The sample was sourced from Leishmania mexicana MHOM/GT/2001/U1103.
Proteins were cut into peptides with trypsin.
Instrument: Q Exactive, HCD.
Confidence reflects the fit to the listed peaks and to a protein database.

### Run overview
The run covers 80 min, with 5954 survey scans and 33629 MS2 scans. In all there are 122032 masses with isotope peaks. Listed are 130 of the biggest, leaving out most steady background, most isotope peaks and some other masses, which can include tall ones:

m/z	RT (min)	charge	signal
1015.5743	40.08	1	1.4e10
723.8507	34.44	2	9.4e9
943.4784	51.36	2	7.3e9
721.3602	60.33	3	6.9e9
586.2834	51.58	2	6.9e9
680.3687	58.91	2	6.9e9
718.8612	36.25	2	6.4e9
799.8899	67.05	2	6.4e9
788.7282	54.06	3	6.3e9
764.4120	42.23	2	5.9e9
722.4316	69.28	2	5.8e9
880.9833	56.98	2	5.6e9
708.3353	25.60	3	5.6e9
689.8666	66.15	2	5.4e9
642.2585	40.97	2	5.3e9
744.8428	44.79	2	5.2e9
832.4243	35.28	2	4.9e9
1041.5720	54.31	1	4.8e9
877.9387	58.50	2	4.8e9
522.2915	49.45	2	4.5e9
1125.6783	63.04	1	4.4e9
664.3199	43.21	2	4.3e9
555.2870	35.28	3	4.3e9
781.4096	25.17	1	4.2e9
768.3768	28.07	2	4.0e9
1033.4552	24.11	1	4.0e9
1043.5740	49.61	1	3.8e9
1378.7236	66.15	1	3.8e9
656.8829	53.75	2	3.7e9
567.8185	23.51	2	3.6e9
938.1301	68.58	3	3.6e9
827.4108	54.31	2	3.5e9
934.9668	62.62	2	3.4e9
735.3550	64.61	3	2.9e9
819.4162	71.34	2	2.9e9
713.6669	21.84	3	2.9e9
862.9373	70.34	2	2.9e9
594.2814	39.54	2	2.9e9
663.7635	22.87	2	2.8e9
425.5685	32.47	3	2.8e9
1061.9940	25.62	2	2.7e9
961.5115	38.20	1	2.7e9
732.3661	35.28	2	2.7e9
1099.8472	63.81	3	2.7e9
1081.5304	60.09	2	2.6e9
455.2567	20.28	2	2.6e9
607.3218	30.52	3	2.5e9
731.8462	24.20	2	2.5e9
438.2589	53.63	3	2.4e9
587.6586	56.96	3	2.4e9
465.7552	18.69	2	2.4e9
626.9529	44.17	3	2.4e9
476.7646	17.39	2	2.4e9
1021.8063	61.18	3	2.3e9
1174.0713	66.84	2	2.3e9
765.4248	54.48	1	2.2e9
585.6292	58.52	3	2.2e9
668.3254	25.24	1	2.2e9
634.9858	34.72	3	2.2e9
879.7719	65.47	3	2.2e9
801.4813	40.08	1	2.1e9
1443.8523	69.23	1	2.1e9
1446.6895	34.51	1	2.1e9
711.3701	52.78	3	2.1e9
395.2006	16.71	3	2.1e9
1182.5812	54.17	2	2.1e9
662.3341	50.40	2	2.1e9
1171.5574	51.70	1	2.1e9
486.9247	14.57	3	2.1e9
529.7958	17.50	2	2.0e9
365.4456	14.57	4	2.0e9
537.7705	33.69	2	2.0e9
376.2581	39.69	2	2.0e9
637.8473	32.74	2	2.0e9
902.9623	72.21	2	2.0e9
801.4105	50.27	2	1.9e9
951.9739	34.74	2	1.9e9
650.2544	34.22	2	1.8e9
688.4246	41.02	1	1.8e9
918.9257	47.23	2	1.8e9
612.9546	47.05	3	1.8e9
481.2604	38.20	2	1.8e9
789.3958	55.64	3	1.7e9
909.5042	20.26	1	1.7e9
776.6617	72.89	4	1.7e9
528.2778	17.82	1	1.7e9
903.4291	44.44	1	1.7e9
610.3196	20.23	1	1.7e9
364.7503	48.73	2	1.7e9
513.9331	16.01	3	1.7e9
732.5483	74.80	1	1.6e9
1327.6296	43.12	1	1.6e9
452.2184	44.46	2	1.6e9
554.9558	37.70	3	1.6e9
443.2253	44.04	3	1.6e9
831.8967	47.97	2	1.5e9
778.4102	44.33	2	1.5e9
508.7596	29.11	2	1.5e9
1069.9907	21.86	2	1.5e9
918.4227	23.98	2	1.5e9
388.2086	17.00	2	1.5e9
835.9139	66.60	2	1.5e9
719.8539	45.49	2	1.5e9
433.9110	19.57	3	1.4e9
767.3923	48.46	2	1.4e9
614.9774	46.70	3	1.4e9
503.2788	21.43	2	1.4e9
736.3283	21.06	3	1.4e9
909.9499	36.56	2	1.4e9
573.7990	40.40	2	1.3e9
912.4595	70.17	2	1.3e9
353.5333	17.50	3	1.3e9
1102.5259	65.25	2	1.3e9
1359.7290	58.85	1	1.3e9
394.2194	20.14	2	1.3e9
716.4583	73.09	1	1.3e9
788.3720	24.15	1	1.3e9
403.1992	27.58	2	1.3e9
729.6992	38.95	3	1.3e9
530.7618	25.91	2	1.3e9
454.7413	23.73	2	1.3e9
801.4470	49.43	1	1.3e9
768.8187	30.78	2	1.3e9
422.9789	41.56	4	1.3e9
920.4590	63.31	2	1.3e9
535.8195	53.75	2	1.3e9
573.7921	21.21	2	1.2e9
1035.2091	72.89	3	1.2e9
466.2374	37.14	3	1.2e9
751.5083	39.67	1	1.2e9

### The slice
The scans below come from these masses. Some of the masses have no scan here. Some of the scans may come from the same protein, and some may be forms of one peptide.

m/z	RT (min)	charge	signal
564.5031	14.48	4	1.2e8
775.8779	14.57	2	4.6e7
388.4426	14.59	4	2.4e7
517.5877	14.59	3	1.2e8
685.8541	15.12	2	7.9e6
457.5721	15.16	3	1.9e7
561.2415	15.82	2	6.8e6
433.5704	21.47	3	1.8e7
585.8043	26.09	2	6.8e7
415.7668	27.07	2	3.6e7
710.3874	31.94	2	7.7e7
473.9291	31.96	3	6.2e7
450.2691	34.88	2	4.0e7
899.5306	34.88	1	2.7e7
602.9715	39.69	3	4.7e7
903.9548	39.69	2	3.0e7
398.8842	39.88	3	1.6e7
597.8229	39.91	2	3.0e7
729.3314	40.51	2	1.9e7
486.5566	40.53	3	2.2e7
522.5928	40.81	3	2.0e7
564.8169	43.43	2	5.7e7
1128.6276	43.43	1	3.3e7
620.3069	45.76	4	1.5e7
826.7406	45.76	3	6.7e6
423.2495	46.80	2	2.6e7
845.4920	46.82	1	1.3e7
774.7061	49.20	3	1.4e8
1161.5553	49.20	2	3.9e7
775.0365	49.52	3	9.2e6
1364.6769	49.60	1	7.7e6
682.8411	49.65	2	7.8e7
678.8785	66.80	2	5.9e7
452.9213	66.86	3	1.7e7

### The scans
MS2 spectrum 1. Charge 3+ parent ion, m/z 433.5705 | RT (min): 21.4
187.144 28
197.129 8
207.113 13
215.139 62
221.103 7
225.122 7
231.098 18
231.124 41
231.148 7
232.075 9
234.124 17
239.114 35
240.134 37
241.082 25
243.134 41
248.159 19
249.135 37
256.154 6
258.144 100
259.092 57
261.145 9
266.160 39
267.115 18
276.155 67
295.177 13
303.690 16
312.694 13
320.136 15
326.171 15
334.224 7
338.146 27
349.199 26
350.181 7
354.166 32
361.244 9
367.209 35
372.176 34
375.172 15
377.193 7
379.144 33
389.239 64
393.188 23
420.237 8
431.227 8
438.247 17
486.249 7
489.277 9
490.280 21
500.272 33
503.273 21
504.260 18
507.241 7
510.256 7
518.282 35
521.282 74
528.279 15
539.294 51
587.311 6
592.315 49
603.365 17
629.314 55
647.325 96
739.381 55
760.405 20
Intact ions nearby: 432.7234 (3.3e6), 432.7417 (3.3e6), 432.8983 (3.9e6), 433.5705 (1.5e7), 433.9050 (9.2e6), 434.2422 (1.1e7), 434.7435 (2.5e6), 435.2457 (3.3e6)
Peptide matches: {"KHTATIEELEK": "firm, 99%"}
Assigned peaks: 276.155 (y2), 389.239 (y3), 518.282 (y4), 647.325 (y5), 760.405 (y6), 431.227 (y7^2), 266.160 (b2), 367.209 (b3), 438.247 (b4), 539.294 (b5), 258.144 (y2-H2O), 500.272 (y4-H2O), 629.314 (y5-H2O), 249.135 (b2-NH3), 349.199 (b3-H2O), 350.181 (b3-NH3), 420.237 (b4-H2O), 521.282 (b5-H2O), 261.145 (b5-H2O^2), 503.273 (b9-H2O^2), 187.144 (int TI-CO), 197.129 (int TI-H2O), 215.139 (int TI), 221.103 (int HT-H2O), 225.122 (int IE-H2O), 231.098 (int EE-CO), 239.114 (int HT), 241.082 (int EE-H2O), 243.134 (int IE), 259.092 (int EE), 354.166 (int IEE-H2O), 372.176 (int IEE)

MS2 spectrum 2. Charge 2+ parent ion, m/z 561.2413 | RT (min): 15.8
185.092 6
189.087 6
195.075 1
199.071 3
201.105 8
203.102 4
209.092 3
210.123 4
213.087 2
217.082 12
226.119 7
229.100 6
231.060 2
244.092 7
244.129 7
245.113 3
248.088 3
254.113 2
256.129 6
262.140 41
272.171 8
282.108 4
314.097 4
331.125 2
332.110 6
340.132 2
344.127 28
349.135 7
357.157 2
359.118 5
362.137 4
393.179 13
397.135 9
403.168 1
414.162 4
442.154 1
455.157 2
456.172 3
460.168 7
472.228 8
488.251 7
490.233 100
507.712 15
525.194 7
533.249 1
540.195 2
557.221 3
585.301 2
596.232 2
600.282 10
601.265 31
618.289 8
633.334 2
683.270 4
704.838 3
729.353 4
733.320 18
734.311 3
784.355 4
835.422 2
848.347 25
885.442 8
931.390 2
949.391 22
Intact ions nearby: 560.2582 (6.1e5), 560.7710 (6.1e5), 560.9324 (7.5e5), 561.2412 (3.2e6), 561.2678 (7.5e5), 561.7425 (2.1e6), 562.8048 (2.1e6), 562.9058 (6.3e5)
Peptide matches: {"ATTDDQPMDK": "firm, 99%"}
Assigned peaks: 262.140 (y2), 393.179 (y3), 490.233 (y4), 618.289 (y5), 733.320 (y6), 848.347 (y7), 949.391 (y8), 244.129 (y2-H2O), 245.113 (y2-NH3), 472.228 (y4-H2O), 600.282 (y5-H2O), 601.265 (y5-NH3), 931.390 (y8-H2O), 256.129 (b3-H2O), 185.092 (int TT-H2O), 189.087 (int TD-CO), 199.071 (int TD-H2O), 201.105 (int PM-CO), 203.102 (int TT), 217.082 (int TD), 226.119 (int QP), 229.100 (int PM), 231.060 (int DD), 244.092 (int DQ), 314.097 (int TDD-H2O), 332.110 (int TDD), 344.127 (int PMD), 357.157 (int QPM), 359.118 (int DDQ), 456.172 (int DDQP), 460.168 (int TDDQ)

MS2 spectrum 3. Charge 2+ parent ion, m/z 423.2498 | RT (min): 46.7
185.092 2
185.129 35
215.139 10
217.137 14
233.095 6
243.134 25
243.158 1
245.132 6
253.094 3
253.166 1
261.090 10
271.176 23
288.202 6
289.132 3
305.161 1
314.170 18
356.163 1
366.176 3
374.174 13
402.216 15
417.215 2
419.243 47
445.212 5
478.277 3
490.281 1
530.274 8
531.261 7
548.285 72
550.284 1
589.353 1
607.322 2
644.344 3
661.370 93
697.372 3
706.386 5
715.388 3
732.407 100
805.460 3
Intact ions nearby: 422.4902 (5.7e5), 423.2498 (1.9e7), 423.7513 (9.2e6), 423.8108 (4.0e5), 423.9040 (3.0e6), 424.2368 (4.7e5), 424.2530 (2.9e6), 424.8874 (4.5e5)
Peptide matches: {"IAIEMIR": "firm, 99%"}
Assigned peaks: 288.202 (y2), 419.243 (y3), 548.285 (y4), 661.370 (y5), 732.407 (y6), 185.129 (b2), 271.176 (y2-NH3), 402.216 (y3-NH3), 530.274 (y4-H2O), 531.261 (y4-NH3), 644.344 (y5-NH3), 215.139 (int IE-CO), 217.137 (int MI-CO), 233.095 (int EM-CO), 243.134 (int IE), 245.132 (int MI), 261.090 (int EM), 314.170 (int AIE), 356.163 (int IEM-H2O), 374.174 (int IEM), 445.212 (int AIEM)

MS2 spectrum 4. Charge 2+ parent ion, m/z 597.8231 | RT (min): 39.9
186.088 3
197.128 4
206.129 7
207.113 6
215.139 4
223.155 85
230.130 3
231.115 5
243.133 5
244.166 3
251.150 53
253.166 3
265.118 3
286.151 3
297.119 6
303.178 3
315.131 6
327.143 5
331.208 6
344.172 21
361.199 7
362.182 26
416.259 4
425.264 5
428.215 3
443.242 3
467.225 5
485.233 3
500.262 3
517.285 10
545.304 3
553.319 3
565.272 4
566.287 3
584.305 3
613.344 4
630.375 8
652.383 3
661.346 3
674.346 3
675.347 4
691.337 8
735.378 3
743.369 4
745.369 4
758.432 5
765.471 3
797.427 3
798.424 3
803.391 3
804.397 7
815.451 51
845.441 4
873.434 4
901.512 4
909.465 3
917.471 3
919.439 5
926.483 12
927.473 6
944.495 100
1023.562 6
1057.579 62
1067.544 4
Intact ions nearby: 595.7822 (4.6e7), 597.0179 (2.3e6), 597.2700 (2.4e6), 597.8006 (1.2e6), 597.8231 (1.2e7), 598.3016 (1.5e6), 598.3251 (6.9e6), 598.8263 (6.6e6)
Peptide matches: {"HLEGQLGVWR": "firm, 99%"}
Assigned peaks: 361.199 (y2), 517.285 (y4), 630.375 (y5), 758.432 (y6), 815.451 (y7), 944.495 (y8), 1057.579 (y9), 251.150 (b2), 565.272 (b5), 735.378 (b7), 344.172 (y2-NH3), 443.242 (y3-NH3), 500.262 (y4-NH3), 613.344 (y5-NH3), 798.424 (y7-NH3), 926.483 (y8-H2O), 927.473 (y8-NH3), 362.182 (b3-H2O), 223.155 (a2), 186.088 (int GQ), 215.139 (int LE-CO), 243.133 (int LE), 297.119 (int EGQ-H2O), 315.131 (int EGQ), 428.215 (int LEGQ)

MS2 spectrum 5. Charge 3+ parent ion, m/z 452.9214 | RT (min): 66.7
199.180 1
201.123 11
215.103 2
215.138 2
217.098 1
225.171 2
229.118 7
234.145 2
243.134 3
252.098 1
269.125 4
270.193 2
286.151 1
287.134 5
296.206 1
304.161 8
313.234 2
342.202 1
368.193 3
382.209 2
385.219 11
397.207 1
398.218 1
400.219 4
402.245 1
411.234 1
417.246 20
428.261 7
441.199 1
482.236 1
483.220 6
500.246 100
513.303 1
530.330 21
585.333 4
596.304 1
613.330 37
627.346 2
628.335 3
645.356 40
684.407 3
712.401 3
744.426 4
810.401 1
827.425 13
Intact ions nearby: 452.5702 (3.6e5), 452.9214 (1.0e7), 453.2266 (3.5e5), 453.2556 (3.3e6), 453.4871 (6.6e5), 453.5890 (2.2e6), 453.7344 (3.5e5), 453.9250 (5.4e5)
Peptide matches: {"RLDDLVDLLER": "firm, 99%"}
Assigned peaks: 304.161 (y2), 417.246 (y3), 530.330 (y4), 645.356 (y5), 744.426 (y6), 270.193 (b2), 385.219 (b3), 500.246 (b4), 613.330 (b5), 712.401 (b6), 827.425 (b7), 286.151 (y2-H2O), 287.134 (y2-NH3), 400.219 (y3-NH3), 513.303 (y4-NH3), 627.346 (y5-H2O), 628.335 (y5-NH3), 368.193 (b3-NH3), 482.236 (b4-H2O), 483.220 (b4-NH3), 596.304 (b5-NH3), 810.401 (b7-NH3), 585.333 (a5), 684.407 (a6), 201.123 (int LD-CO), 215.103 (int VD), 215.138 (int LE-CO), 229.118 (int LD), 243.134 (int LE), 342.202 (int DLL)

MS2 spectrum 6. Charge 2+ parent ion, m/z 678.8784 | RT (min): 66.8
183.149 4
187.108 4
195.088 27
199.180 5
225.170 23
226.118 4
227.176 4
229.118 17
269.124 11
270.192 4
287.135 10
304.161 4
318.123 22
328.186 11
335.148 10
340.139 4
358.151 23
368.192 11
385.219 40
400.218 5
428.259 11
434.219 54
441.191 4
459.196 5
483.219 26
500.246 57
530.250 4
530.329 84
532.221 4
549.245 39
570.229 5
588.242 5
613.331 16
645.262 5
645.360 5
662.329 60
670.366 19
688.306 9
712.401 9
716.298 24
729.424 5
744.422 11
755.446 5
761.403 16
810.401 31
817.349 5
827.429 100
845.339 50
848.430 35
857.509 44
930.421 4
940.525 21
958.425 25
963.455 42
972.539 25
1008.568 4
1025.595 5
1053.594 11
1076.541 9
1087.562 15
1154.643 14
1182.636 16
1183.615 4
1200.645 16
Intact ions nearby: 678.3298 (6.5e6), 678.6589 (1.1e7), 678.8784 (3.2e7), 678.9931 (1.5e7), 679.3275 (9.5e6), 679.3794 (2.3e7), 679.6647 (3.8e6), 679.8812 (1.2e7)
Same neutral mass as scan 5, at another charge and at about the same time. The peaks in common include that scan's b4, b5, b6, b7, y2, y4, y5 and y6.
Peptide matches: {"RLDDLVDLLER": "firm, 99%"}
Assigned peaks: 304.161 (y2), 530.329 (y4), 645.360 (y5), 744.422 (y6), 857.509 (y7), 972.539 (y8), 1087.562 (y9), 1200.645 (y10), 270.192 (b2), 385.219 (b3), 500.246 (b4), 613.331 (b5), 712.401 (b6), 827.429 (b7), 1053.594 (b9), 1182.636 (b10), 287.135 (y2-NH3), 400.218 (y3-NH3), 1183.615 (y10-NH3), 368.192 (b3-NH3), 483.219 (b4-NH3), 810.401 (b7-NH3), 1025.595 (a9), 1154.643 (a10), 670.366 (precursor-NH3^2), 199.180 (int LL-CO), 227.176 (int LL), 229.118 (int LD), 328.186 (int DLV)
Looks chimeric with: GHYTEGAELIDSVLDVC(+57.02)R [z=3] - 195.088 (b2), 335.148 (y2), 358.151 (b3), 434.219 (y3), 459.196 (b4), 549.245 (y4), 588.242 (b5), 645.262 (b6), 662.329 (y5), 716.298 (b7), 845.339 (b8), 848.430 (y7), 958.425 (b9), 963.455 (y8), 1076.541 (y9)

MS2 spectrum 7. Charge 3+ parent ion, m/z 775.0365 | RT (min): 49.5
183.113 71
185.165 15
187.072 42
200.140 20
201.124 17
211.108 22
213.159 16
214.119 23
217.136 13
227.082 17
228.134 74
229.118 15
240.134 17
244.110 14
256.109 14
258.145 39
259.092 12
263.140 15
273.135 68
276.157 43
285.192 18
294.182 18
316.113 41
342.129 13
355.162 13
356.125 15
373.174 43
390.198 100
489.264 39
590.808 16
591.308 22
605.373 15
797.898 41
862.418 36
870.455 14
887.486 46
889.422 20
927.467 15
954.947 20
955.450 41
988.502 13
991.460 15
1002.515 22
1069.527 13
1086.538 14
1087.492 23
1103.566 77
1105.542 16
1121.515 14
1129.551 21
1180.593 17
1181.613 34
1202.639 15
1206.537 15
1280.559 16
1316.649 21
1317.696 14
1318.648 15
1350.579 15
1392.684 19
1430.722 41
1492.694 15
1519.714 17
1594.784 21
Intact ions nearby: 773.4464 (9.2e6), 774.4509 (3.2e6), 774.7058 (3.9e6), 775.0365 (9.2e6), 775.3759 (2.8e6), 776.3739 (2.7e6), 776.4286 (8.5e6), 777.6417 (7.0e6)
Peptide matches: {"INWGEEYN(+0.98)NVTDRELVNEK": "tentative, 40%", "INWGEEYNN(+0.98)VTDRELVNEK": "tentative, 40%"}
The site of the modification is ambiguous.
Assigned peaks under the best match: 276.157 (y2), 390.198 (y3), 489.264 (y4), 887.486 (y7), 1002.515 (y8), 1103.566 (y9), 1202.639 (y10), 1594.784 (y13), 797.898 (y13^2), 862.418 (y14^2), 955.450 (y16^2), 228.134 (b2), 258.145 (y2-H2O), 373.174 (y3-NH3), 870.455 (y7-NH3), 1086.538 (y9-NH3), 211.108 (b2-NH3), 200.140 (a2), 183.113 (int VT-H2O), 185.165 (int LV-CO), 187.072 (int GE), 201.124 (int VT), 213.159 (int LV), 214.119 (int NV), 244.110 (int WG), 259.092 (int EE), 316.113 (int GEE)

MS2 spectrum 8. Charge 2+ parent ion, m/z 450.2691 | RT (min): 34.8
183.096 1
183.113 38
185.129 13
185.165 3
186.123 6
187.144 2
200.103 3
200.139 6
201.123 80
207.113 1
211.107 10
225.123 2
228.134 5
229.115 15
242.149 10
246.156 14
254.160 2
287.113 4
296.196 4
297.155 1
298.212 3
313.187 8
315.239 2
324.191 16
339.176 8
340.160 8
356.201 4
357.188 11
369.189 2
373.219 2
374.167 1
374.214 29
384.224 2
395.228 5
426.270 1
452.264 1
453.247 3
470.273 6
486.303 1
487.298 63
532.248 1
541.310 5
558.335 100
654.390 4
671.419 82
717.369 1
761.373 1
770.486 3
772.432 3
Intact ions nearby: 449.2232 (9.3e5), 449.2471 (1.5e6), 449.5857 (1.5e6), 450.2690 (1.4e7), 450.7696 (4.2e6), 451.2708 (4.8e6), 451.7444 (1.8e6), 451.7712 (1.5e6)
Peptide matches: {"EVLALQAR": "firm, 99%"}
Assigned peaks: 246.156 (y2), 374.214 (y3), 487.298 (y4), 558.335 (y5), 671.419 (y6), 770.486 (y7), 229.115 (b2), 356.201 (y3-H2O), 357.188 (y3-NH3), 470.273 (y4-NH3), 541.310 (y5-NH3), 211.107 (b2-H2O), 324.191 (b3-H2O), 395.228 (b4-H2O), 201.123 (a2), 185.129 (int LA), 200.103 (int QA), 242.149 (int LQ), 298.212 (int LAL), 313.187 (int ALQ), 384.224 (int ALQA), 426.270 (int LALQ)

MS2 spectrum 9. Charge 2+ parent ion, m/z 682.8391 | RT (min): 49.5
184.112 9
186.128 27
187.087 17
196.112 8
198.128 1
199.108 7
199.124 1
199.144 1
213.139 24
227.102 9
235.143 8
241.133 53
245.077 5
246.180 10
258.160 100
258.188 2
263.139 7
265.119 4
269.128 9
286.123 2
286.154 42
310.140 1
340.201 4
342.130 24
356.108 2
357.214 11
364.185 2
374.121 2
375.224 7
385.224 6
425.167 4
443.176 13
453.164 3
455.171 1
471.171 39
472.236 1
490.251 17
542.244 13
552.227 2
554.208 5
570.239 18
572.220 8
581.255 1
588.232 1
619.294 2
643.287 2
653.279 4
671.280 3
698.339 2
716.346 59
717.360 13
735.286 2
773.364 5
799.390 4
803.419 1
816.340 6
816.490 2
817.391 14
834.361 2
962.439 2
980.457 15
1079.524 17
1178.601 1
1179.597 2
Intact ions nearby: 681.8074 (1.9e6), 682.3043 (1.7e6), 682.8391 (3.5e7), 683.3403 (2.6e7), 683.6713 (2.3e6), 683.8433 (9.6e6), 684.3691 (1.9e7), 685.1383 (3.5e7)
Peptide matches: {"WVVYTPEDEVK": "firm, 99%"}
Assigned peaks: 246.180 (y2), 375.224 (y3), 490.251 (y4), 619.294 (y5), 716.346 (y6), 817.391 (y7), 980.457 (y8), 1079.524 (y9), 1178.601 (y10), 286.154 (b2), 385.224 (b3), 357.214 (y3-H2O), 472.236 (y4-H2O), 698.339 (y6-H2O), 799.390 (y7-H2O), 962.439 (y8-H2O), 258.160 (a2), 199.108 (int TP), 199.144 (int VV), 227.102 (int PE), 235.143 (int VY-CO), 245.077 (int ED), 263.139 (int VY), 265.119 (int YT), 342.130 (int PED), 356.108 (int EDE-H2O), 364.185 (int VYT), 374.121 (int EDE), 443.176 (int TPED), 471.171 (int PEDE), 570.239 (int PEDEV), 1179.597 (y10 isotope)

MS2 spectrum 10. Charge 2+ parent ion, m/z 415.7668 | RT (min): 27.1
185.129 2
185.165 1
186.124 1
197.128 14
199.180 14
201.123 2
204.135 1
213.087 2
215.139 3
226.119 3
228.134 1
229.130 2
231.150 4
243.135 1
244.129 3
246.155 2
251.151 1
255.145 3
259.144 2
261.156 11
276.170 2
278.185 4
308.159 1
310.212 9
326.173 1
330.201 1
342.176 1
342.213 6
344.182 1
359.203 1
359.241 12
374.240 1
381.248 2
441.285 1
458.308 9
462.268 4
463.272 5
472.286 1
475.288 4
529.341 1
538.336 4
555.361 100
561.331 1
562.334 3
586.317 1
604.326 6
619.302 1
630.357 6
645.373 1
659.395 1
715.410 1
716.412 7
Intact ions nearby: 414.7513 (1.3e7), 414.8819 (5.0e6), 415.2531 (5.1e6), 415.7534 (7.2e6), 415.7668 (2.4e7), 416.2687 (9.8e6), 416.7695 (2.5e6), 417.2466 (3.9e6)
Peptide matches: {"FKPVLAR": "firm, 98%"}
Assigned peaks: 246.155 (y2), 359.241 (y3), 458.308 (y4), 555.361 (y5), 278.185 (y5^2), 276.170 (b2), 472.286 (b4), 229.130 (y2-NH3), 342.213 (y3-NH3), 441.285 (y4-NH3), 538.336 (y5-NH3), 259.144 (b2-NH3), 228.134 (b4-NH3^2), 185.129 (int LA), 197.128 (int PV), 310.212 (int PVL), 381.248 (int PVLA)

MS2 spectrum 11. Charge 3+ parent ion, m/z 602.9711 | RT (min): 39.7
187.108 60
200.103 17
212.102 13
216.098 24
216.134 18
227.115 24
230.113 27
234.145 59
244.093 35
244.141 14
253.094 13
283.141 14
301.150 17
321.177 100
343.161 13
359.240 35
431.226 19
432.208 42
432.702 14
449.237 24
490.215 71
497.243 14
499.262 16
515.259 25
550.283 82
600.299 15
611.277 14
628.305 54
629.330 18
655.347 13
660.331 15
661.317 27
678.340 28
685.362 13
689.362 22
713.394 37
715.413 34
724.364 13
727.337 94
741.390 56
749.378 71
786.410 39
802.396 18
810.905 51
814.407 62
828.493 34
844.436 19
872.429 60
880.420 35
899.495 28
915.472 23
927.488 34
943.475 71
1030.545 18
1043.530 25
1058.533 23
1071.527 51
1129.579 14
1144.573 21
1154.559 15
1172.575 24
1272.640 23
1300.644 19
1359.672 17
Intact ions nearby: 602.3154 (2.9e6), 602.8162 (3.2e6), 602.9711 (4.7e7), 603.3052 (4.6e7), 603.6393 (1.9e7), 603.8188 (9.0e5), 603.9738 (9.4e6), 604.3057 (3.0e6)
Peptide matches: {"SVNEVREIMAQTQSSK": "firm, 99%"}
Assigned peaks: 234.145 (y2), 321.177 (y3), 449.237 (y4), 550.283 (y5), 678.340 (y6), 749.378 (y7), 880.420 (y8), 689.362 (y12^2), 810.905 (y14^2), 187.108 (b2), 301.150 (b3), 685.362 (b6), 814.407 (b7), 927.488 (b8), 1058.533 (b9), 216.134 (y2-H2O), 431.226 (y4-H2O), 432.208 (y4-NH3), 660.331 (y6-H2O), 661.317 (y6-NH3), 802.396 (y14-NH3^2), 283.141 (b3-H2O), 786.410 (a7), 899.495 (a8), 200.103 (int AQ), 212.102 (int QT-H2O), 216.098 (int QS), 230.113 (int QT), 244.093 (int NE), 343.161 (int VNE), 499.262 (int NEVR)

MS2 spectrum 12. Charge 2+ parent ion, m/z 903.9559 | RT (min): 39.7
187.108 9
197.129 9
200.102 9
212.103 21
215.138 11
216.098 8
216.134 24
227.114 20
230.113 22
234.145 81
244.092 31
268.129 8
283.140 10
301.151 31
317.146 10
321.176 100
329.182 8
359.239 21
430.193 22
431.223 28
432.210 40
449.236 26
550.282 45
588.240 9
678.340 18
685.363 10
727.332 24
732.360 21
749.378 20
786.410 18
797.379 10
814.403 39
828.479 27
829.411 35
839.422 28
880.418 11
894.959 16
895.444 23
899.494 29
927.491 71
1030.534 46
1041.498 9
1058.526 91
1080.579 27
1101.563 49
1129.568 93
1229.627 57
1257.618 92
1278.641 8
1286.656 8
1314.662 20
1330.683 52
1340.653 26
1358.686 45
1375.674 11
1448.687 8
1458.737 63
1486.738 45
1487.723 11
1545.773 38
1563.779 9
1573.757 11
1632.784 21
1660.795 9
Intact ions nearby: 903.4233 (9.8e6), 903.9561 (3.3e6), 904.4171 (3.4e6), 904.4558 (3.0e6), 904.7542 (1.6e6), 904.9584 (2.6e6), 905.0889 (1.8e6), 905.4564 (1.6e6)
The same neutral mass as scan 11, at another charge and at about the same time. Recurring here: that scan's b9, y2, y3, y4, y5, y6, y7 and y8.
Peptide matches: {"SVNEVREIMAQTQSSK": "firm, 99%"}
Assigned peaks: 234.145 (y2), 321.176 (y3), 449.236 (y4), 550.282 (y5), 678.340 (y6), 749.378 (y7), 880.418 (y8), 1278.641 (y11), 187.108 (b2), 301.151 (b3), 430.193 (b4), 685.363 (b6), 814.403 (b7), 927.491 (b8), 1058.526 (b9), 1129.568 (b10), 1257.618 (b11), 1358.686 (b12), 1486.738 (b13), 1573.757 (b14), 1660.795 (b15), 216.134 (y2-H2O), 431.223 (y4-H2O), 432.210 (y4-NH3), 732.360 (y7-NH3), 283.140 (b3-H2O), 797.379 (b7-NH3), 1041.498 (b9-NH3), 1340.653 (b12-H2O), 786.410 (a7), 899.494 (a8), 1030.534 (a9), 1229.627 (a11), 1330.683 (a12), 1458.737 (a13), 1545.773 (a14), 894.959 (precursor-H2O^2), 895.444 (precursor-NH3^2), 200.102 (int AQ), 212.103 (int QT-H2O), 216.098 (int QS), 230.113 (int QT), 244.092 (int NE), 317.146 (int TQS)

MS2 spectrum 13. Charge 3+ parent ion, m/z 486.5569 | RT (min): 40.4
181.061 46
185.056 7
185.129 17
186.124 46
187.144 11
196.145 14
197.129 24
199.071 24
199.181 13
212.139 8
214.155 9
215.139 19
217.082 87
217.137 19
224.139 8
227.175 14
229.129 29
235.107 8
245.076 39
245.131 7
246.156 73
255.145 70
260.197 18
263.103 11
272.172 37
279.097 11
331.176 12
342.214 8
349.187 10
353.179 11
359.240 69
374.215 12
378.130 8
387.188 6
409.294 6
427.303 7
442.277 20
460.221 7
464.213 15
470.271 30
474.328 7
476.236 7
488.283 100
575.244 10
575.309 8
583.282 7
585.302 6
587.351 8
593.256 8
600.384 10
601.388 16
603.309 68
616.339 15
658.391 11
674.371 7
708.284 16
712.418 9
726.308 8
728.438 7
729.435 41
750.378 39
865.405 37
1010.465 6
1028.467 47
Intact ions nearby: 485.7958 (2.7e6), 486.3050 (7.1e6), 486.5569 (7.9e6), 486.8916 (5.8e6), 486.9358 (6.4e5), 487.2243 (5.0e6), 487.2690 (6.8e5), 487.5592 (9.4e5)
Peptide matches: {"DEGKYDFDEIAR": "firm, 99%"}
Assigned peaks: 246.156 (y2), 359.240 (y3), 488.283 (y4), 603.309 (y5), 750.378 (y6), 865.405 (y7), 1028.467 (y8), 245.076 (b2), 593.256 (b5), 708.284 (b6), 229.129 (y2-NH3), 342.214 (y3-NH3), 470.271 (y4-H2O), 585.302 (y5-H2O), 1010.465 (y8-H2O), 575.244 (b5-H2O), 217.082 (a2), 185.129 (int IA), 186.124 (int GK), 235.107 (int DF-CO), 263.103 (int DF), 279.097 (int YD), 349.187 (int GKY), 378.130 (int DFD), 464.213 (int GKYD)

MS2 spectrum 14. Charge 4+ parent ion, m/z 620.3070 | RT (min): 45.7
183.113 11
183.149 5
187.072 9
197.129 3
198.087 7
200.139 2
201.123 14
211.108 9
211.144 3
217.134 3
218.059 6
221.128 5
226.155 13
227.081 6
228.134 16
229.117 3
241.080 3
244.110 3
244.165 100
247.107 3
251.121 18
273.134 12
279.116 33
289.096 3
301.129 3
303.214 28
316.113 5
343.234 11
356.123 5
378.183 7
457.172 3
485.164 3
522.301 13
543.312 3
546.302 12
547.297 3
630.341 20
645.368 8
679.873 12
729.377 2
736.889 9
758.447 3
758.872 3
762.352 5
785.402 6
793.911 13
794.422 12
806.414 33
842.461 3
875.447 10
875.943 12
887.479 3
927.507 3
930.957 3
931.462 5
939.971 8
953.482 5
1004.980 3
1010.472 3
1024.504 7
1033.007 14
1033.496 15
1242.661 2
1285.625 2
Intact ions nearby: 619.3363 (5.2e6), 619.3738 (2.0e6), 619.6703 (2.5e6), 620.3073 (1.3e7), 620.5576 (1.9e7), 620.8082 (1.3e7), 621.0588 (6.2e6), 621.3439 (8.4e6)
Peptide matches: {"INWGEEYNNVTDRELVNEKR": "firm, 99%"}
Assigned peaks: 303.214 (y2), 546.302 (y4), 645.368 (y5), 758.447 (y6), 887.479 (y7), 522.301 (y8^2), 630.341 (y10^2), 679.873 (y11^2), 736.889 (y12^2), 793.911 (y13^2), 875.447 (y14^2), 939.971 (y15^2), 1033.007 (y17^2), 228.134 (b2), 1242.661 (y10-NH3), 785.402 (y13-NH3^2), 930.957 (y15-H2O^2), 931.462 (y15-NH3^2), 1024.504 (y17-NH3^2), 211.108 (b2-NH3), 200.139 (a2), 316.113 (int GEE), 875.943 (y14^2 isotope)

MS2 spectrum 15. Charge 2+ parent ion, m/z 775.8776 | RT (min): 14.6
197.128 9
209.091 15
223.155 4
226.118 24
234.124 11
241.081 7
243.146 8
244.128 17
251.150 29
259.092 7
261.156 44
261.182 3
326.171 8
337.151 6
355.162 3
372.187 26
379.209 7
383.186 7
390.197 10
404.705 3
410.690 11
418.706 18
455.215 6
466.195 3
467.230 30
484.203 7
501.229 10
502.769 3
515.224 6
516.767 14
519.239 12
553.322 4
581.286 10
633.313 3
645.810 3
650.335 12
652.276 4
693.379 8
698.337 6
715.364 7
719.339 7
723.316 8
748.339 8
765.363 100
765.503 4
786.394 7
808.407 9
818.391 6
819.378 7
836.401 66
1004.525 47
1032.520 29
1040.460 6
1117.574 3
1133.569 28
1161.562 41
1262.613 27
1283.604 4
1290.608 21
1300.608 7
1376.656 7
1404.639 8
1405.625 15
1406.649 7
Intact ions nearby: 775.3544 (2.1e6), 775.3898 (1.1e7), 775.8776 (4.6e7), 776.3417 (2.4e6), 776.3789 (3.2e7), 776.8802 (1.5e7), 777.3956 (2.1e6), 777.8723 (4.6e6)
Peptide matches: {"IHQRDDAPVEENK": "good, 90%"}
Assigned peaks: 261.156 (y2), 390.197 (y3), 519.239 (y4), 715.364 (y6), 786.394 (y7), 1300.608 (y11), 719.339 (y12^2), 251.150 (b2), 379.209 (b3), 650.335 (b5), 765.363 (b6), 383.186 (b6^2), 836.401 (b7), 418.706 (b7^2), 467.230 (b8^2), 1032.520 (b9), 516.767 (b9^2), 1161.562 (b10), 581.286 (b10^2), 1290.608 (b11), 645.810 (b11^2), 1404.639 (b12), 243.146 (y2-H2O), 244.128 (y2-NH3), 372.187 (y3-H2O), 501.229 (y4-H2O), 698.337 (y6-NH3), 633.313 (b5-NH3), 748.339 (b6-NH3), 818.391 (b7-H2O), 819.378 (b7-NH3), 223.155 (a2), 808.407 (a7), 1004.525 (a9), 1133.569 (a10), 1262.613 (a11), 1376.656 (a12), 197.128 (int PV), 241.081 (int EE-H2O), 259.092 (int EE), 326.171 (int PVE), 455.215 (int PVEE), 515.224 (int QRDD)

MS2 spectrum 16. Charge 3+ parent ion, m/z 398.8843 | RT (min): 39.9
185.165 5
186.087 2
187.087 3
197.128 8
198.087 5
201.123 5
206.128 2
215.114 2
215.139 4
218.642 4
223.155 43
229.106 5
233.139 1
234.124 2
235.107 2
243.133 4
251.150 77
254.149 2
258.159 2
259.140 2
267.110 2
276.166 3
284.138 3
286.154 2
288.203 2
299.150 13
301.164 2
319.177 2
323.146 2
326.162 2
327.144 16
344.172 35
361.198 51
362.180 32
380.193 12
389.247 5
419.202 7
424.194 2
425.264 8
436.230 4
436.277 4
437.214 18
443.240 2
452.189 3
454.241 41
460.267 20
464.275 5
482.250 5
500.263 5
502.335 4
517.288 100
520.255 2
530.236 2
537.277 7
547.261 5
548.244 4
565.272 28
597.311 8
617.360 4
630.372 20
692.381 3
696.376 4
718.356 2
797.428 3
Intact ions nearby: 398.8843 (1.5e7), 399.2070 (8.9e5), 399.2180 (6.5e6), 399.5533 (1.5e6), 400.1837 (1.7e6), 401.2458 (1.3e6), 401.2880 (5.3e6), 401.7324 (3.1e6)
The same neutral mass as scan 4, at another charge and at about the same time. Recurring here: that scan's b2, b5, y2, y4 and y5.
Peptide matches: {"HLEGQLGVWR": "firm, 99%"}
Assigned peaks: 361.198 (y2), 460.267 (y3), 517.288 (y4), 630.372 (y5), 251.150 (b2), 380.193 (b3), 437.214 (b4), 565.272 (b5), 344.172 (y2-NH3), 443.240 (y3-NH3), 500.263 (y4-NH3), 233.139 (b2-H2O), 362.180 (b3-H2O), 419.202 (b4-H2O), 547.261 (b5-H2O), 548.244 (b5-NH3), 718.356 (b7-NH3), 223.155 (a2), 537.277 (a5), 186.087 (int GQ), 215.139 (int LE-CO), 243.133 (int LE), 258.159 (int VW-CO), 286.154 (int VW)

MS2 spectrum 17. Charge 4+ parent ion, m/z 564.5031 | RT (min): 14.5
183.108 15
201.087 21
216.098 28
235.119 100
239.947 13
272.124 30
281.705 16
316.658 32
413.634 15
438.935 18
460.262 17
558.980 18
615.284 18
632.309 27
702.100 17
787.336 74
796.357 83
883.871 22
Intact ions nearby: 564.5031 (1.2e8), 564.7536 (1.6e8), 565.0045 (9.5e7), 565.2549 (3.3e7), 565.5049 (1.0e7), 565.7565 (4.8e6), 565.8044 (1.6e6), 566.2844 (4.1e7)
Peptide matches: {"AAEASPHSQQASQSAGDGDRER": "tentative, 60%"}
Assigned peaks: 460.262 (y3), 632.309 (y5), 316.658 (y5^2), 796.357 (y15^2), 272.124 (b3), 615.284 (y5-NH3), 787.336 (y7-NH3), 201.087 (int AE), 216.098 (int SQ), 235.119 (int PH)

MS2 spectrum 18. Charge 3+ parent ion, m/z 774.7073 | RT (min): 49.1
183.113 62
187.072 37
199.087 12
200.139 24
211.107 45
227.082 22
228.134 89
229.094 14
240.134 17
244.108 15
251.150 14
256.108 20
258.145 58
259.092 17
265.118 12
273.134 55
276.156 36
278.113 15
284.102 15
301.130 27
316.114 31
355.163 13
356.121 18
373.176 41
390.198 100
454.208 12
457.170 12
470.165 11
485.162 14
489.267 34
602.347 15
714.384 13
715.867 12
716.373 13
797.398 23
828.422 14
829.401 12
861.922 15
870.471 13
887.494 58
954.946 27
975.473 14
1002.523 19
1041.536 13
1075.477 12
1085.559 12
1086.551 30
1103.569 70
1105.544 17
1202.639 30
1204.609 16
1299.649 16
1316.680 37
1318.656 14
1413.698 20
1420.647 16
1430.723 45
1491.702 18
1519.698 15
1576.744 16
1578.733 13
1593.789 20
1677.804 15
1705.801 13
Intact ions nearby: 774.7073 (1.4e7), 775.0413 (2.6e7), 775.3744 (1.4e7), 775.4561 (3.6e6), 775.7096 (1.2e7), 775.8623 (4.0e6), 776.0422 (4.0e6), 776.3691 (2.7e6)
Relative to scan 14, the neutral mass is about 156.10 Da lighter. The peaks in common include that scan's b2. Shifted by that mass, divided by the ion's charge: that scan's y4 to 390.198 (y3 here), y5 to 489.267 (y4 here), y6 to 602.347 (y5 here), y13^2 to 715.867 (y12^2 here), y14^2 to 797.398 (y13^2 here).
Peptide matches: {"INWGEEYNNVTDRELVNEK": "firm, 99%"}
Assigned peaks: 276.156 (y2), 390.198 (y3), 489.267 (y4), 602.347 (y5), 887.494 (y7), 1002.523 (y8), 1103.569 (y9), 1202.639 (y10), 1316.680 (y11), 1430.723 (y12), 715.867 (y12^2), 1593.789 (y13), 797.398 (y13^2), 861.922 (y14^2), 954.946 (y16^2), 228.134 (b2), 258.145 (y2-H2O), 870.471 (y7-NH3), 1085.559 (y9-H2O), 1086.551 (y9-NH3), 1299.649 (y11-NH3), 1413.698 (y12-NH3), 1705.801 (y14-NH3), 211.107 (b2-NH3), 454.208 (b4-NH3), 200.139 (a2), 187.072 (int GE), 229.094 (int NN), 244.108 (int WG), 259.092 (int EE), 273.134 (int NW-CO), 278.113 (int YN), 301.130 (int NW), 316.114 (int GEE), 716.373 (y12^2 isotope)

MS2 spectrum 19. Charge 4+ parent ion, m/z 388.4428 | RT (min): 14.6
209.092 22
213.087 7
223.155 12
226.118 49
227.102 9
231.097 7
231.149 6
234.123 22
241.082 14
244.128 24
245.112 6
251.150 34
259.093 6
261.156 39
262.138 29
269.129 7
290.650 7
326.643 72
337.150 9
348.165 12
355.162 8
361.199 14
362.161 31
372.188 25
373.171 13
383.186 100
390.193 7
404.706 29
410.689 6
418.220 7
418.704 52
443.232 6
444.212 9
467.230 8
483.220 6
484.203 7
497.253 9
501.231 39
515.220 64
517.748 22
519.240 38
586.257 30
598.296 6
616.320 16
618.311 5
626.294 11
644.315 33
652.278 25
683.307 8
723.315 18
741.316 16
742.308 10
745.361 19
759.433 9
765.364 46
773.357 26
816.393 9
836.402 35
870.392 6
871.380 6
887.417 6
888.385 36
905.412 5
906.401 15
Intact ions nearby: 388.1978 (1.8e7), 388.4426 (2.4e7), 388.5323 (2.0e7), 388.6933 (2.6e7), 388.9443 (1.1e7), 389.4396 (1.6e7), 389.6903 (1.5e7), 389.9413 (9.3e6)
The same neutral mass as scan 15, at another charge and at about the same time. The peaks in common include that scan's b2, b6, b6^2, b7, b7^2, b8^2, y2 and y4.
Peptide matches: {"IHQRDDAPVEENK": "good, 90%"}
Assigned peaks: 261.156 (y2), 519.240 (y4), 618.311 (y5), 251.150 (b2), 765.364 (b6), 383.186 (b6^2), 836.402 (b7), 418.704 (b7^2), 467.230 (b8^2), 244.128 (y2-NH3), 372.188 (y3-H2O), 373.171 (y3-NH3), 501.231 (y4-H2O), 361.199 (b3-H2O), 223.155 (a2), 515.220 (int QRDD)

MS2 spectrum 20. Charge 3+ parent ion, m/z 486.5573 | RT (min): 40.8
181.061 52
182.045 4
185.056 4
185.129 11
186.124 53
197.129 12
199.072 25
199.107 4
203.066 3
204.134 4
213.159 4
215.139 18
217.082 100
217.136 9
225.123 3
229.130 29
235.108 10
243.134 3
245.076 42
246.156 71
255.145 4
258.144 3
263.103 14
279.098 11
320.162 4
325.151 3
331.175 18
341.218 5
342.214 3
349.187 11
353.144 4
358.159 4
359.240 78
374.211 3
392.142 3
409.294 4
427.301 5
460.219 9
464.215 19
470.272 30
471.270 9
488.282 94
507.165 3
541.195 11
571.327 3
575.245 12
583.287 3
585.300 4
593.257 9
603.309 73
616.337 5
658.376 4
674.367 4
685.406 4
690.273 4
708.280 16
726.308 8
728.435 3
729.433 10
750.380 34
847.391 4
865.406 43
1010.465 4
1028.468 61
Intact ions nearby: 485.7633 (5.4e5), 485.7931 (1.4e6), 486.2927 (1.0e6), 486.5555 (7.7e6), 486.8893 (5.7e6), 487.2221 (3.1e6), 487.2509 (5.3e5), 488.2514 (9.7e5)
Same precursor as scan 13 and at about the same time. Shared peaks include scan 13's b6, y2, y3, y4, y5, y6, y7 and y8.
Peptide matches: {"DEGKYDFDEIAR": "firm, 99%"}
Assigned peaks: 246.156 (y2), 359.240 (y3), 488.282 (y4), 603.309 (y5), 750.380 (y6), 865.406 (y7), 1028.468 (y8), 245.076 (b2), 593.257 (b5), 708.280 (b6), 229.130 (y2-NH3), 342.214 (y3-NH3), 470.272 (y4-H2O), 585.300 (y5-H2O), 847.391 (y7-H2O), 1010.465 (y8-H2O), 575.245 (b5-H2O), 690.273 (b6-H2O), 217.082 (a2), 185.129 (int IA), 186.124 (int GK), 215.139 (int EI-CO), 225.123 (int EI-H2O), 235.108 (int DF-CO), 243.134 (int EI), 263.103 (int DF), 279.098 (int YD), 349.187 (int GKY), 358.159 (int DEI), 392.142 (int FDE), 464.215 (int GKYD), 541.195 (int YDFD)

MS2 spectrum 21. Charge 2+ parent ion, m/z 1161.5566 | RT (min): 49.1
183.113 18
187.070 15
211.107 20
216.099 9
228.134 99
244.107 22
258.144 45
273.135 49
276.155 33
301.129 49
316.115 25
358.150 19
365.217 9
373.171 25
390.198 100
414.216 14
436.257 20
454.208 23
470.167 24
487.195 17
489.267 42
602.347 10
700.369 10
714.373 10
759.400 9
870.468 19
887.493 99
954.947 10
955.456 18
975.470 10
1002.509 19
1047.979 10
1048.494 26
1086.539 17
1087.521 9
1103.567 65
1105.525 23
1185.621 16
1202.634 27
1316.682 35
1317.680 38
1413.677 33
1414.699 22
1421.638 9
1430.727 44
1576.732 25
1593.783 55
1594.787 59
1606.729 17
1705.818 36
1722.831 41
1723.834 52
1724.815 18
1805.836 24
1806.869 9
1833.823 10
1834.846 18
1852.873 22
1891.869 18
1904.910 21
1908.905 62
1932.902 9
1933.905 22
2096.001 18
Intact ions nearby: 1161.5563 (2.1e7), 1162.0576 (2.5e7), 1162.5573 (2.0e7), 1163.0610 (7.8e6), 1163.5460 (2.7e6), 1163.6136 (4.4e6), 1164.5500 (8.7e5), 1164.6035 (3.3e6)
The same neutral mass as scan 18, at another charge and at about the same time. The peaks in common include scan 18's y7, y8, y9, y10, y11, y12, y13 and y16^2.
Peptide matches: {"INWGEEYNNVTDRELVNEK": "firm, 99%"}
Assigned peaks: 276.155 (y2), 390.198 (y3), 489.267 (y4), 602.347 (y5), 887.493 (y7), 1002.509 (y8), 1103.567 (y9), 1202.634 (y10), 1316.682 (y11), 1430.727 (y12), 1593.783 (y13), 1722.831 (y14), 1908.905 (y16), 954.947 (y16^2), 1047.979 (y17^2), 228.134 (b2), 414.216 (b3), 1833.823 (b15), 1932.902 (b16), 258.144 (y2-H2O), 373.171 (y3-NH3), 714.373 (y6-NH3), 870.468 (y7-NH3), 1086.539 (y9-NH3), 1185.621 (y10-NH3), 1413.677 (y12-NH3), 1576.732 (y13-NH3), 1705.818 (y14-NH3), 1834.846 (y15-NH3), 1891.869 (y16-NH3), 211.107 (b2-NH3), 454.208 (b4-NH3), 1805.836 (a15), 1904.910 (a16), 187.070 (int GE), 244.107 (int WG), 273.135 (int NW-CO), 301.129 (int NW), 316.115 (int GEE), 358.150 (int NWG), 487.195 (int NWGE), 955.456 (y16^2 isotope), 1317.680 (y11 isotope), 1594.787 (y13 isotope), 1723.834 (y14 isotope)

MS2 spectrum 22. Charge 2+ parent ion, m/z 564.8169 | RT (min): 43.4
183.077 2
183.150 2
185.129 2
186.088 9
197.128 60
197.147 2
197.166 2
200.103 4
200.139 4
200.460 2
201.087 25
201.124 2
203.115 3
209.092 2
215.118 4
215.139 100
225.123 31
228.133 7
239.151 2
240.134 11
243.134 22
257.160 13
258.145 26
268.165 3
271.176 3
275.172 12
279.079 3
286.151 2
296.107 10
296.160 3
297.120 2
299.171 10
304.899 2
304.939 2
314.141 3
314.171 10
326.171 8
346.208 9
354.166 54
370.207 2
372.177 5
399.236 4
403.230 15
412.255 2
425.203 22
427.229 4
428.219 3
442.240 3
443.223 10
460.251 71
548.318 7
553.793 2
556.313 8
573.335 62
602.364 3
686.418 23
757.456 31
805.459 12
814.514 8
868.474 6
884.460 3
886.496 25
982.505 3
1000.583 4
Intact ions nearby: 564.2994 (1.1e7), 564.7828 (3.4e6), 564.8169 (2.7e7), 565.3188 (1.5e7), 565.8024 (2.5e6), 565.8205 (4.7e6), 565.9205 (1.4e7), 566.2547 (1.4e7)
Peptide matches: {"EIEALLGGAQK": "firm, 99%"}
Assigned peaks: 275.172 (y2), 346.208 (y3), 403.230 (y4), 460.251 (y5), 573.335 (y6), 686.418 (y7), 757.456 (y8), 886.496 (y9), 243.134 (b2), 372.177 (b3), 257.160 (y2-H2O), 258.145 (y2-NH3), 443.223 (y5-NH3), 225.123 (b2-H2O), 354.166 (b3-H2O), 425.203 (b4-H2O), 215.139 (a2), 183.077 (int EA-H2O), 185.129 (int AL), 186.088 (int GGA), 200.103 (int AQ), 201.087 (int EA), 228.133 (int LGG), 296.160 (int IEA-H2O), 299.171 (int LGGA), 314.171 (int IEA)

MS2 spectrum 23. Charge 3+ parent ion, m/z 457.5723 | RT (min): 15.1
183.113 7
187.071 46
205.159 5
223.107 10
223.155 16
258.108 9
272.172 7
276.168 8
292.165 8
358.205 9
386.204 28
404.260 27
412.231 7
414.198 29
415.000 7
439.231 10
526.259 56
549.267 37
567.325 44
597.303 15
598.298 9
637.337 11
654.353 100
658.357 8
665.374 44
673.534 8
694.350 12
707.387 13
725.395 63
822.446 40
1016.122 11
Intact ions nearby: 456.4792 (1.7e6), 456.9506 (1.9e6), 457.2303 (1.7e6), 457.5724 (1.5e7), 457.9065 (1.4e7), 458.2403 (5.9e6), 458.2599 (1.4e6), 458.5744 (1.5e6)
Peptide matches: {"YKGEAPASYTRK": "firm, 99%"}
Assigned peaks: 404.260 (y3), 567.325 (y4), 654.353 (y5), 725.395 (y6), 822.446 (y7), 292.165 (b2), 549.267 (b5), 707.387 (y6-H2O), 187.071 (int GE), 258.108 (int GEA), 386.204 (int KGEA)

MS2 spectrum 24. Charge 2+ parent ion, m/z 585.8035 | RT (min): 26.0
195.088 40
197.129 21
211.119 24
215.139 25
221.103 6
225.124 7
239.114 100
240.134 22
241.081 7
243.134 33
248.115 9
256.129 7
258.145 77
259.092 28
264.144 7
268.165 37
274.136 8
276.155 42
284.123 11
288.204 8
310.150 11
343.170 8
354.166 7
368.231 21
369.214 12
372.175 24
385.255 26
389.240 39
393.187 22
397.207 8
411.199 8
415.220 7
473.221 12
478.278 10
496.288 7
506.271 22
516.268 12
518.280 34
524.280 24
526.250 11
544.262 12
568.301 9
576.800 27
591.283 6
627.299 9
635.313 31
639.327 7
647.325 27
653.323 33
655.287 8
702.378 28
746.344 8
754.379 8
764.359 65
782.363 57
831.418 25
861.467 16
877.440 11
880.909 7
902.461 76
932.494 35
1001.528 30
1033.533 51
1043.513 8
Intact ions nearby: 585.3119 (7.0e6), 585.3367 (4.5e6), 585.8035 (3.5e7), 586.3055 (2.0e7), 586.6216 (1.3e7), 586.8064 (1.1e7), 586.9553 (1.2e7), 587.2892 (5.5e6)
Relative to scan 1, the neutral mass is about 128.10 Da lighter. Recurring here: scan 1's y2, y3, y4 and y5. Shifted by that mass: that scan's b3 to 239.114 (b2 here), b4 to 310.150 (b3 here), b5 to 411.199 (b4 here).
Peptide matches: {"HTATIEELEK": "firm, 99%"}
Assigned peaks: 276.155 (y2), 389.240 (y3), 518.280 (y4), 647.325 (y5), 861.467 (y7), 932.494 (y8), 1033.533 (y9), 239.114 (b2), 310.150 (b3), 411.199 (b4), 524.280 (b5), 653.323 (b6), 782.363 (b7), 258.145 (y2-H2O), 221.103 (b2-H2O), 393.187 (b4-H2O), 506.271 (b5-H2O), 635.313 (b6-H2O), 764.359 (b7-H2O), 877.440 (b8-H2O), 211.119 (a2), 496.288 (a5), 576.800 (precursor-H2O^2), 197.129 (int TI-H2O), 215.139 (int TI), 225.124 (int IE-H2O), 241.081 (int EE-H2O), 243.134 (int IE), 259.092 (int EE), 354.166 (int IEE-H2O), 372.175 (int IEE), 415.220 (int ATIE), 473.221 (int TIEE)

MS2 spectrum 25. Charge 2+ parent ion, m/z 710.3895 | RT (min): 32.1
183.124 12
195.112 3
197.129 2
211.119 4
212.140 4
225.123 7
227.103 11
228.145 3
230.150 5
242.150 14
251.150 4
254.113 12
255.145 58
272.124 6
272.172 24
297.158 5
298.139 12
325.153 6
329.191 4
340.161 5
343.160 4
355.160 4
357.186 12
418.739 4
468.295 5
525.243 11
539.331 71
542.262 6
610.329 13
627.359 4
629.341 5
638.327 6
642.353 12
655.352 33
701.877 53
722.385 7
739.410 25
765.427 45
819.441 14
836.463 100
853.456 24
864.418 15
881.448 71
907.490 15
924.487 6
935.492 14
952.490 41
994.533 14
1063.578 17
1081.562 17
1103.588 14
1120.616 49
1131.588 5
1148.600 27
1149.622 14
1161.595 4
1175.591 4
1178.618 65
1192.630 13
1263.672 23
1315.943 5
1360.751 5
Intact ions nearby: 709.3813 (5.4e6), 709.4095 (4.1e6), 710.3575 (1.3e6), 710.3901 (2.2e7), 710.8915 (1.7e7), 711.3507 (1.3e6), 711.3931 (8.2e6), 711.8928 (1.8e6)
Peptide matches: {"RAEQGLPEAPVPR": "firm, 99%"}
Assigned peaks: 272.172 (y2), 468.295 (y4), 539.331 (y5), 765.427 (y7), 1063.578 (y10), 1192.630 (y11), 1263.672 (y12), 228.145 (b2), 357.186 (b3), 542.262 (b5), 655.352 (b6), 881.448 (b8), 952.490 (b9), 1148.600 (b11), 255.145 (y2-NH3), 1175.591 (y11-NH3), 211.119 (b2-NH3), 340.161 (b3-NH3), 525.243 (b5-NH3), 638.327 (b6-NH3), 864.418 (b8-NH3), 1131.588 (b11-NH3), 329.191 (a3), 627.359 (a6), 853.456 (a8), 924.487 (a9), 1120.616 (a11), 701.877 (precursor-NH3^2), 197.129 (int PV), 227.103 (int PE), 298.139 (int PEA)
Looks chimeric with: IQPSSAPPPLQER [z=2] - 242.150 (b2), 642.353 (y5), 739.410 (y6), 836.463 (y7), 994.533 (y9), 1081.562 (y10), 1178.618 (y11)

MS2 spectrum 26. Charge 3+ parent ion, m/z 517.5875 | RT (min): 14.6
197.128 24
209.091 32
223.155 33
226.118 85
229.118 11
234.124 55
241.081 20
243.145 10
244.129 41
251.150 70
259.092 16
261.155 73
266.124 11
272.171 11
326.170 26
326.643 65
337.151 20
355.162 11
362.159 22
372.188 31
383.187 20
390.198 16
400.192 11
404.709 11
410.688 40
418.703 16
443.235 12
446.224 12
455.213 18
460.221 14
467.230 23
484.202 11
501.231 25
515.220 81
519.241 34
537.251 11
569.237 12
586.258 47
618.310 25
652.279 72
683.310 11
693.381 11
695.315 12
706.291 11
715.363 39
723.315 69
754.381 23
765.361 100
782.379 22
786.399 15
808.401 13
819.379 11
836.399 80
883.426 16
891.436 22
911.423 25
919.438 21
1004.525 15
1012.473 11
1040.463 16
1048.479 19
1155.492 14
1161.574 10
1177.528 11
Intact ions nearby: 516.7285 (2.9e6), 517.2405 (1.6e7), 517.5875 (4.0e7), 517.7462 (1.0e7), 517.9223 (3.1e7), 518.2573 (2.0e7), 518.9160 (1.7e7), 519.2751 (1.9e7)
Same neutral mass as scan 15, at another charge and at about the same time. Recurring here: that scan's b7^2, b8^2, b10, y2, y3, y4, y6 and y7.
Peptide matches: {"IHQRDDAPVEENK": "good, 90%"}
Assigned peaks: 261.155 (y2), 390.198 (y3), 519.241 (y4), 618.310 (y5), 715.363 (y6), 786.399 (y7), 251.150 (b2), 765.361 (b6), 383.187 (b6^2), 836.399 (b7), 418.703 (b7^2), 467.230 (b8^2), 1161.574 (b10), 243.145 (y2-H2O), 244.129 (y2-NH3), 372.188 (y3-H2O), 501.231 (y4-H2O), 883.426 (y8-H2O), 819.379 (b7-NH3), 223.155 (a2), 808.401 (a7), 326.170 (int PVE), 400.192 (int QRD), 455.213 (int PVEE), 515.220 (int QRDD), 537.251 (int HQRD)

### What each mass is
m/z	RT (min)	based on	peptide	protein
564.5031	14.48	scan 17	AAEASPHSQQASQSAGDGDRER (uncertain)	Uncharacterized protein (E9AMI0), if the peptide is right
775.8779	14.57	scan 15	IHQRDDAPVEENK	Uncharacterized protein (E9AMI0)
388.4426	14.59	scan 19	IHQRDDAPVEENK	Uncharacterized protein (E9AMI0)
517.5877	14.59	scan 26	IHQRDDAPVEENK	Uncharacterized protein (E9AMI0)
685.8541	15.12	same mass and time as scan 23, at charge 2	YKGEAPASYTRK	Uncharacterized protein (E9AMI0)
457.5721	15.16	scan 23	YKGEAPASYTRK	Uncharacterized protein (E9AMI0)
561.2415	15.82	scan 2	ATTDDQPMDK	Uncharacterized protein (E9AMI0)
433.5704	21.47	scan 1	KHTATIEELEK	Uncharacterized protein (E9AMI0)
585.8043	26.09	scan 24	HTATIEELEK	Uncharacterized protein (E9AMI0)
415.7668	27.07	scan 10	FKPVLAR	Uncharacterized protein (E9AMI0)
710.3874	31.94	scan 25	RAEQGLPEAPVPR	Uncharacterized protein (E9AMI0)
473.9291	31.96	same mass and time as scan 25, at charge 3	RAEQGLPEAPVPR	Uncharacterized protein (E9AMI0)
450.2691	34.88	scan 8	EVLALQAR	Uncharacterized protein (E9AMI0)
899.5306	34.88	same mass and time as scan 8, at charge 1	EVLALQAR	Uncharacterized protein (E9AMI0)
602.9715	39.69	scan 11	SVNEVREIMAQTQSSK	Uncharacterized protein (E9AMI0)
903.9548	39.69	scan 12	SVNEVREIMAQTQSSK	Uncharacterized protein (E9AMI0)
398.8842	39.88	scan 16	HLEGQLGVWR	Uncharacterized protein (E9AMI0)
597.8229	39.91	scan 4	HLEGQLGVWR	Uncharacterized protein (E9AMI0)
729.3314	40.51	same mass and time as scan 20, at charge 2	DEGKYDFDEIAR	Uncharacterized protein (E9AMI0)
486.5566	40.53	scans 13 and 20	DEGKYDFDEIAR	Uncharacterized protein (E9AMI0)
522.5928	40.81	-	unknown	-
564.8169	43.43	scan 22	EIEALLGGAQK	Uncharacterized protein (E9AMI0)
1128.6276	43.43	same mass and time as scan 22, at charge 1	EIEALLGGAQK	Uncharacterized protein (E9AMI0)
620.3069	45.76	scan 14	INWGEEYNNVTDRELVNEKR	Uncharacterized protein (E9AMI0)
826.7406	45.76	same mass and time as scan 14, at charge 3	INWGEEYNNVTDRELVNEKR	Uncharacterized protein (E9AMI0)
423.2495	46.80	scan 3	IAIEMIR	Uncharacterized protein (E9AMI0)
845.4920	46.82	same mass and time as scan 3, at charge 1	IAIEMIR	Uncharacterized protein (E9AMI0)
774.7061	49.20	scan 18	INWGEEYNNVTDRELVNEK	Uncharacterized protein (E9AMI0)
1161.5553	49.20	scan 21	INWGEEYNNVTDRELVNEK	Uncharacterized protein (E9AMI0)
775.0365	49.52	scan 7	INWGEEYN(+0.98)NVTDRELVNEK (only a guess)	Uncharacterized protein (E9AMI0), if the peptide is right
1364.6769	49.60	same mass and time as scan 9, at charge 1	WVVYTPEDEVK	Uncharacterized protein (E9AMI0)
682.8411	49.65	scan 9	WVVYTPEDEVK	Uncharacterized protein (E9AMI0)
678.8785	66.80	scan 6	RLDDLVDLLER	Uncharacterized protein (E9AMI0)
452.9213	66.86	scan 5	RLDDLVDLLER	Uncharacterized protein (E9AMI0)

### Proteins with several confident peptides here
- Scans 1, 2, 3, 4, 5, 6, 8, 9, 10, 11, 12, 13, 14, 15, 16, 18, 19, 20, 21, 22, 23, 24, 25 and 26: 17 peptides of Uncharacterized protein (LMXM_08_1100, E9AMI0). These scans cover residues 46-52, 54-86, 90-99, 117-139, 160-192, 225-242, 253-262, 301-316 and 342-362 of its 365 residues. Scans 7 and 17 may belong here too.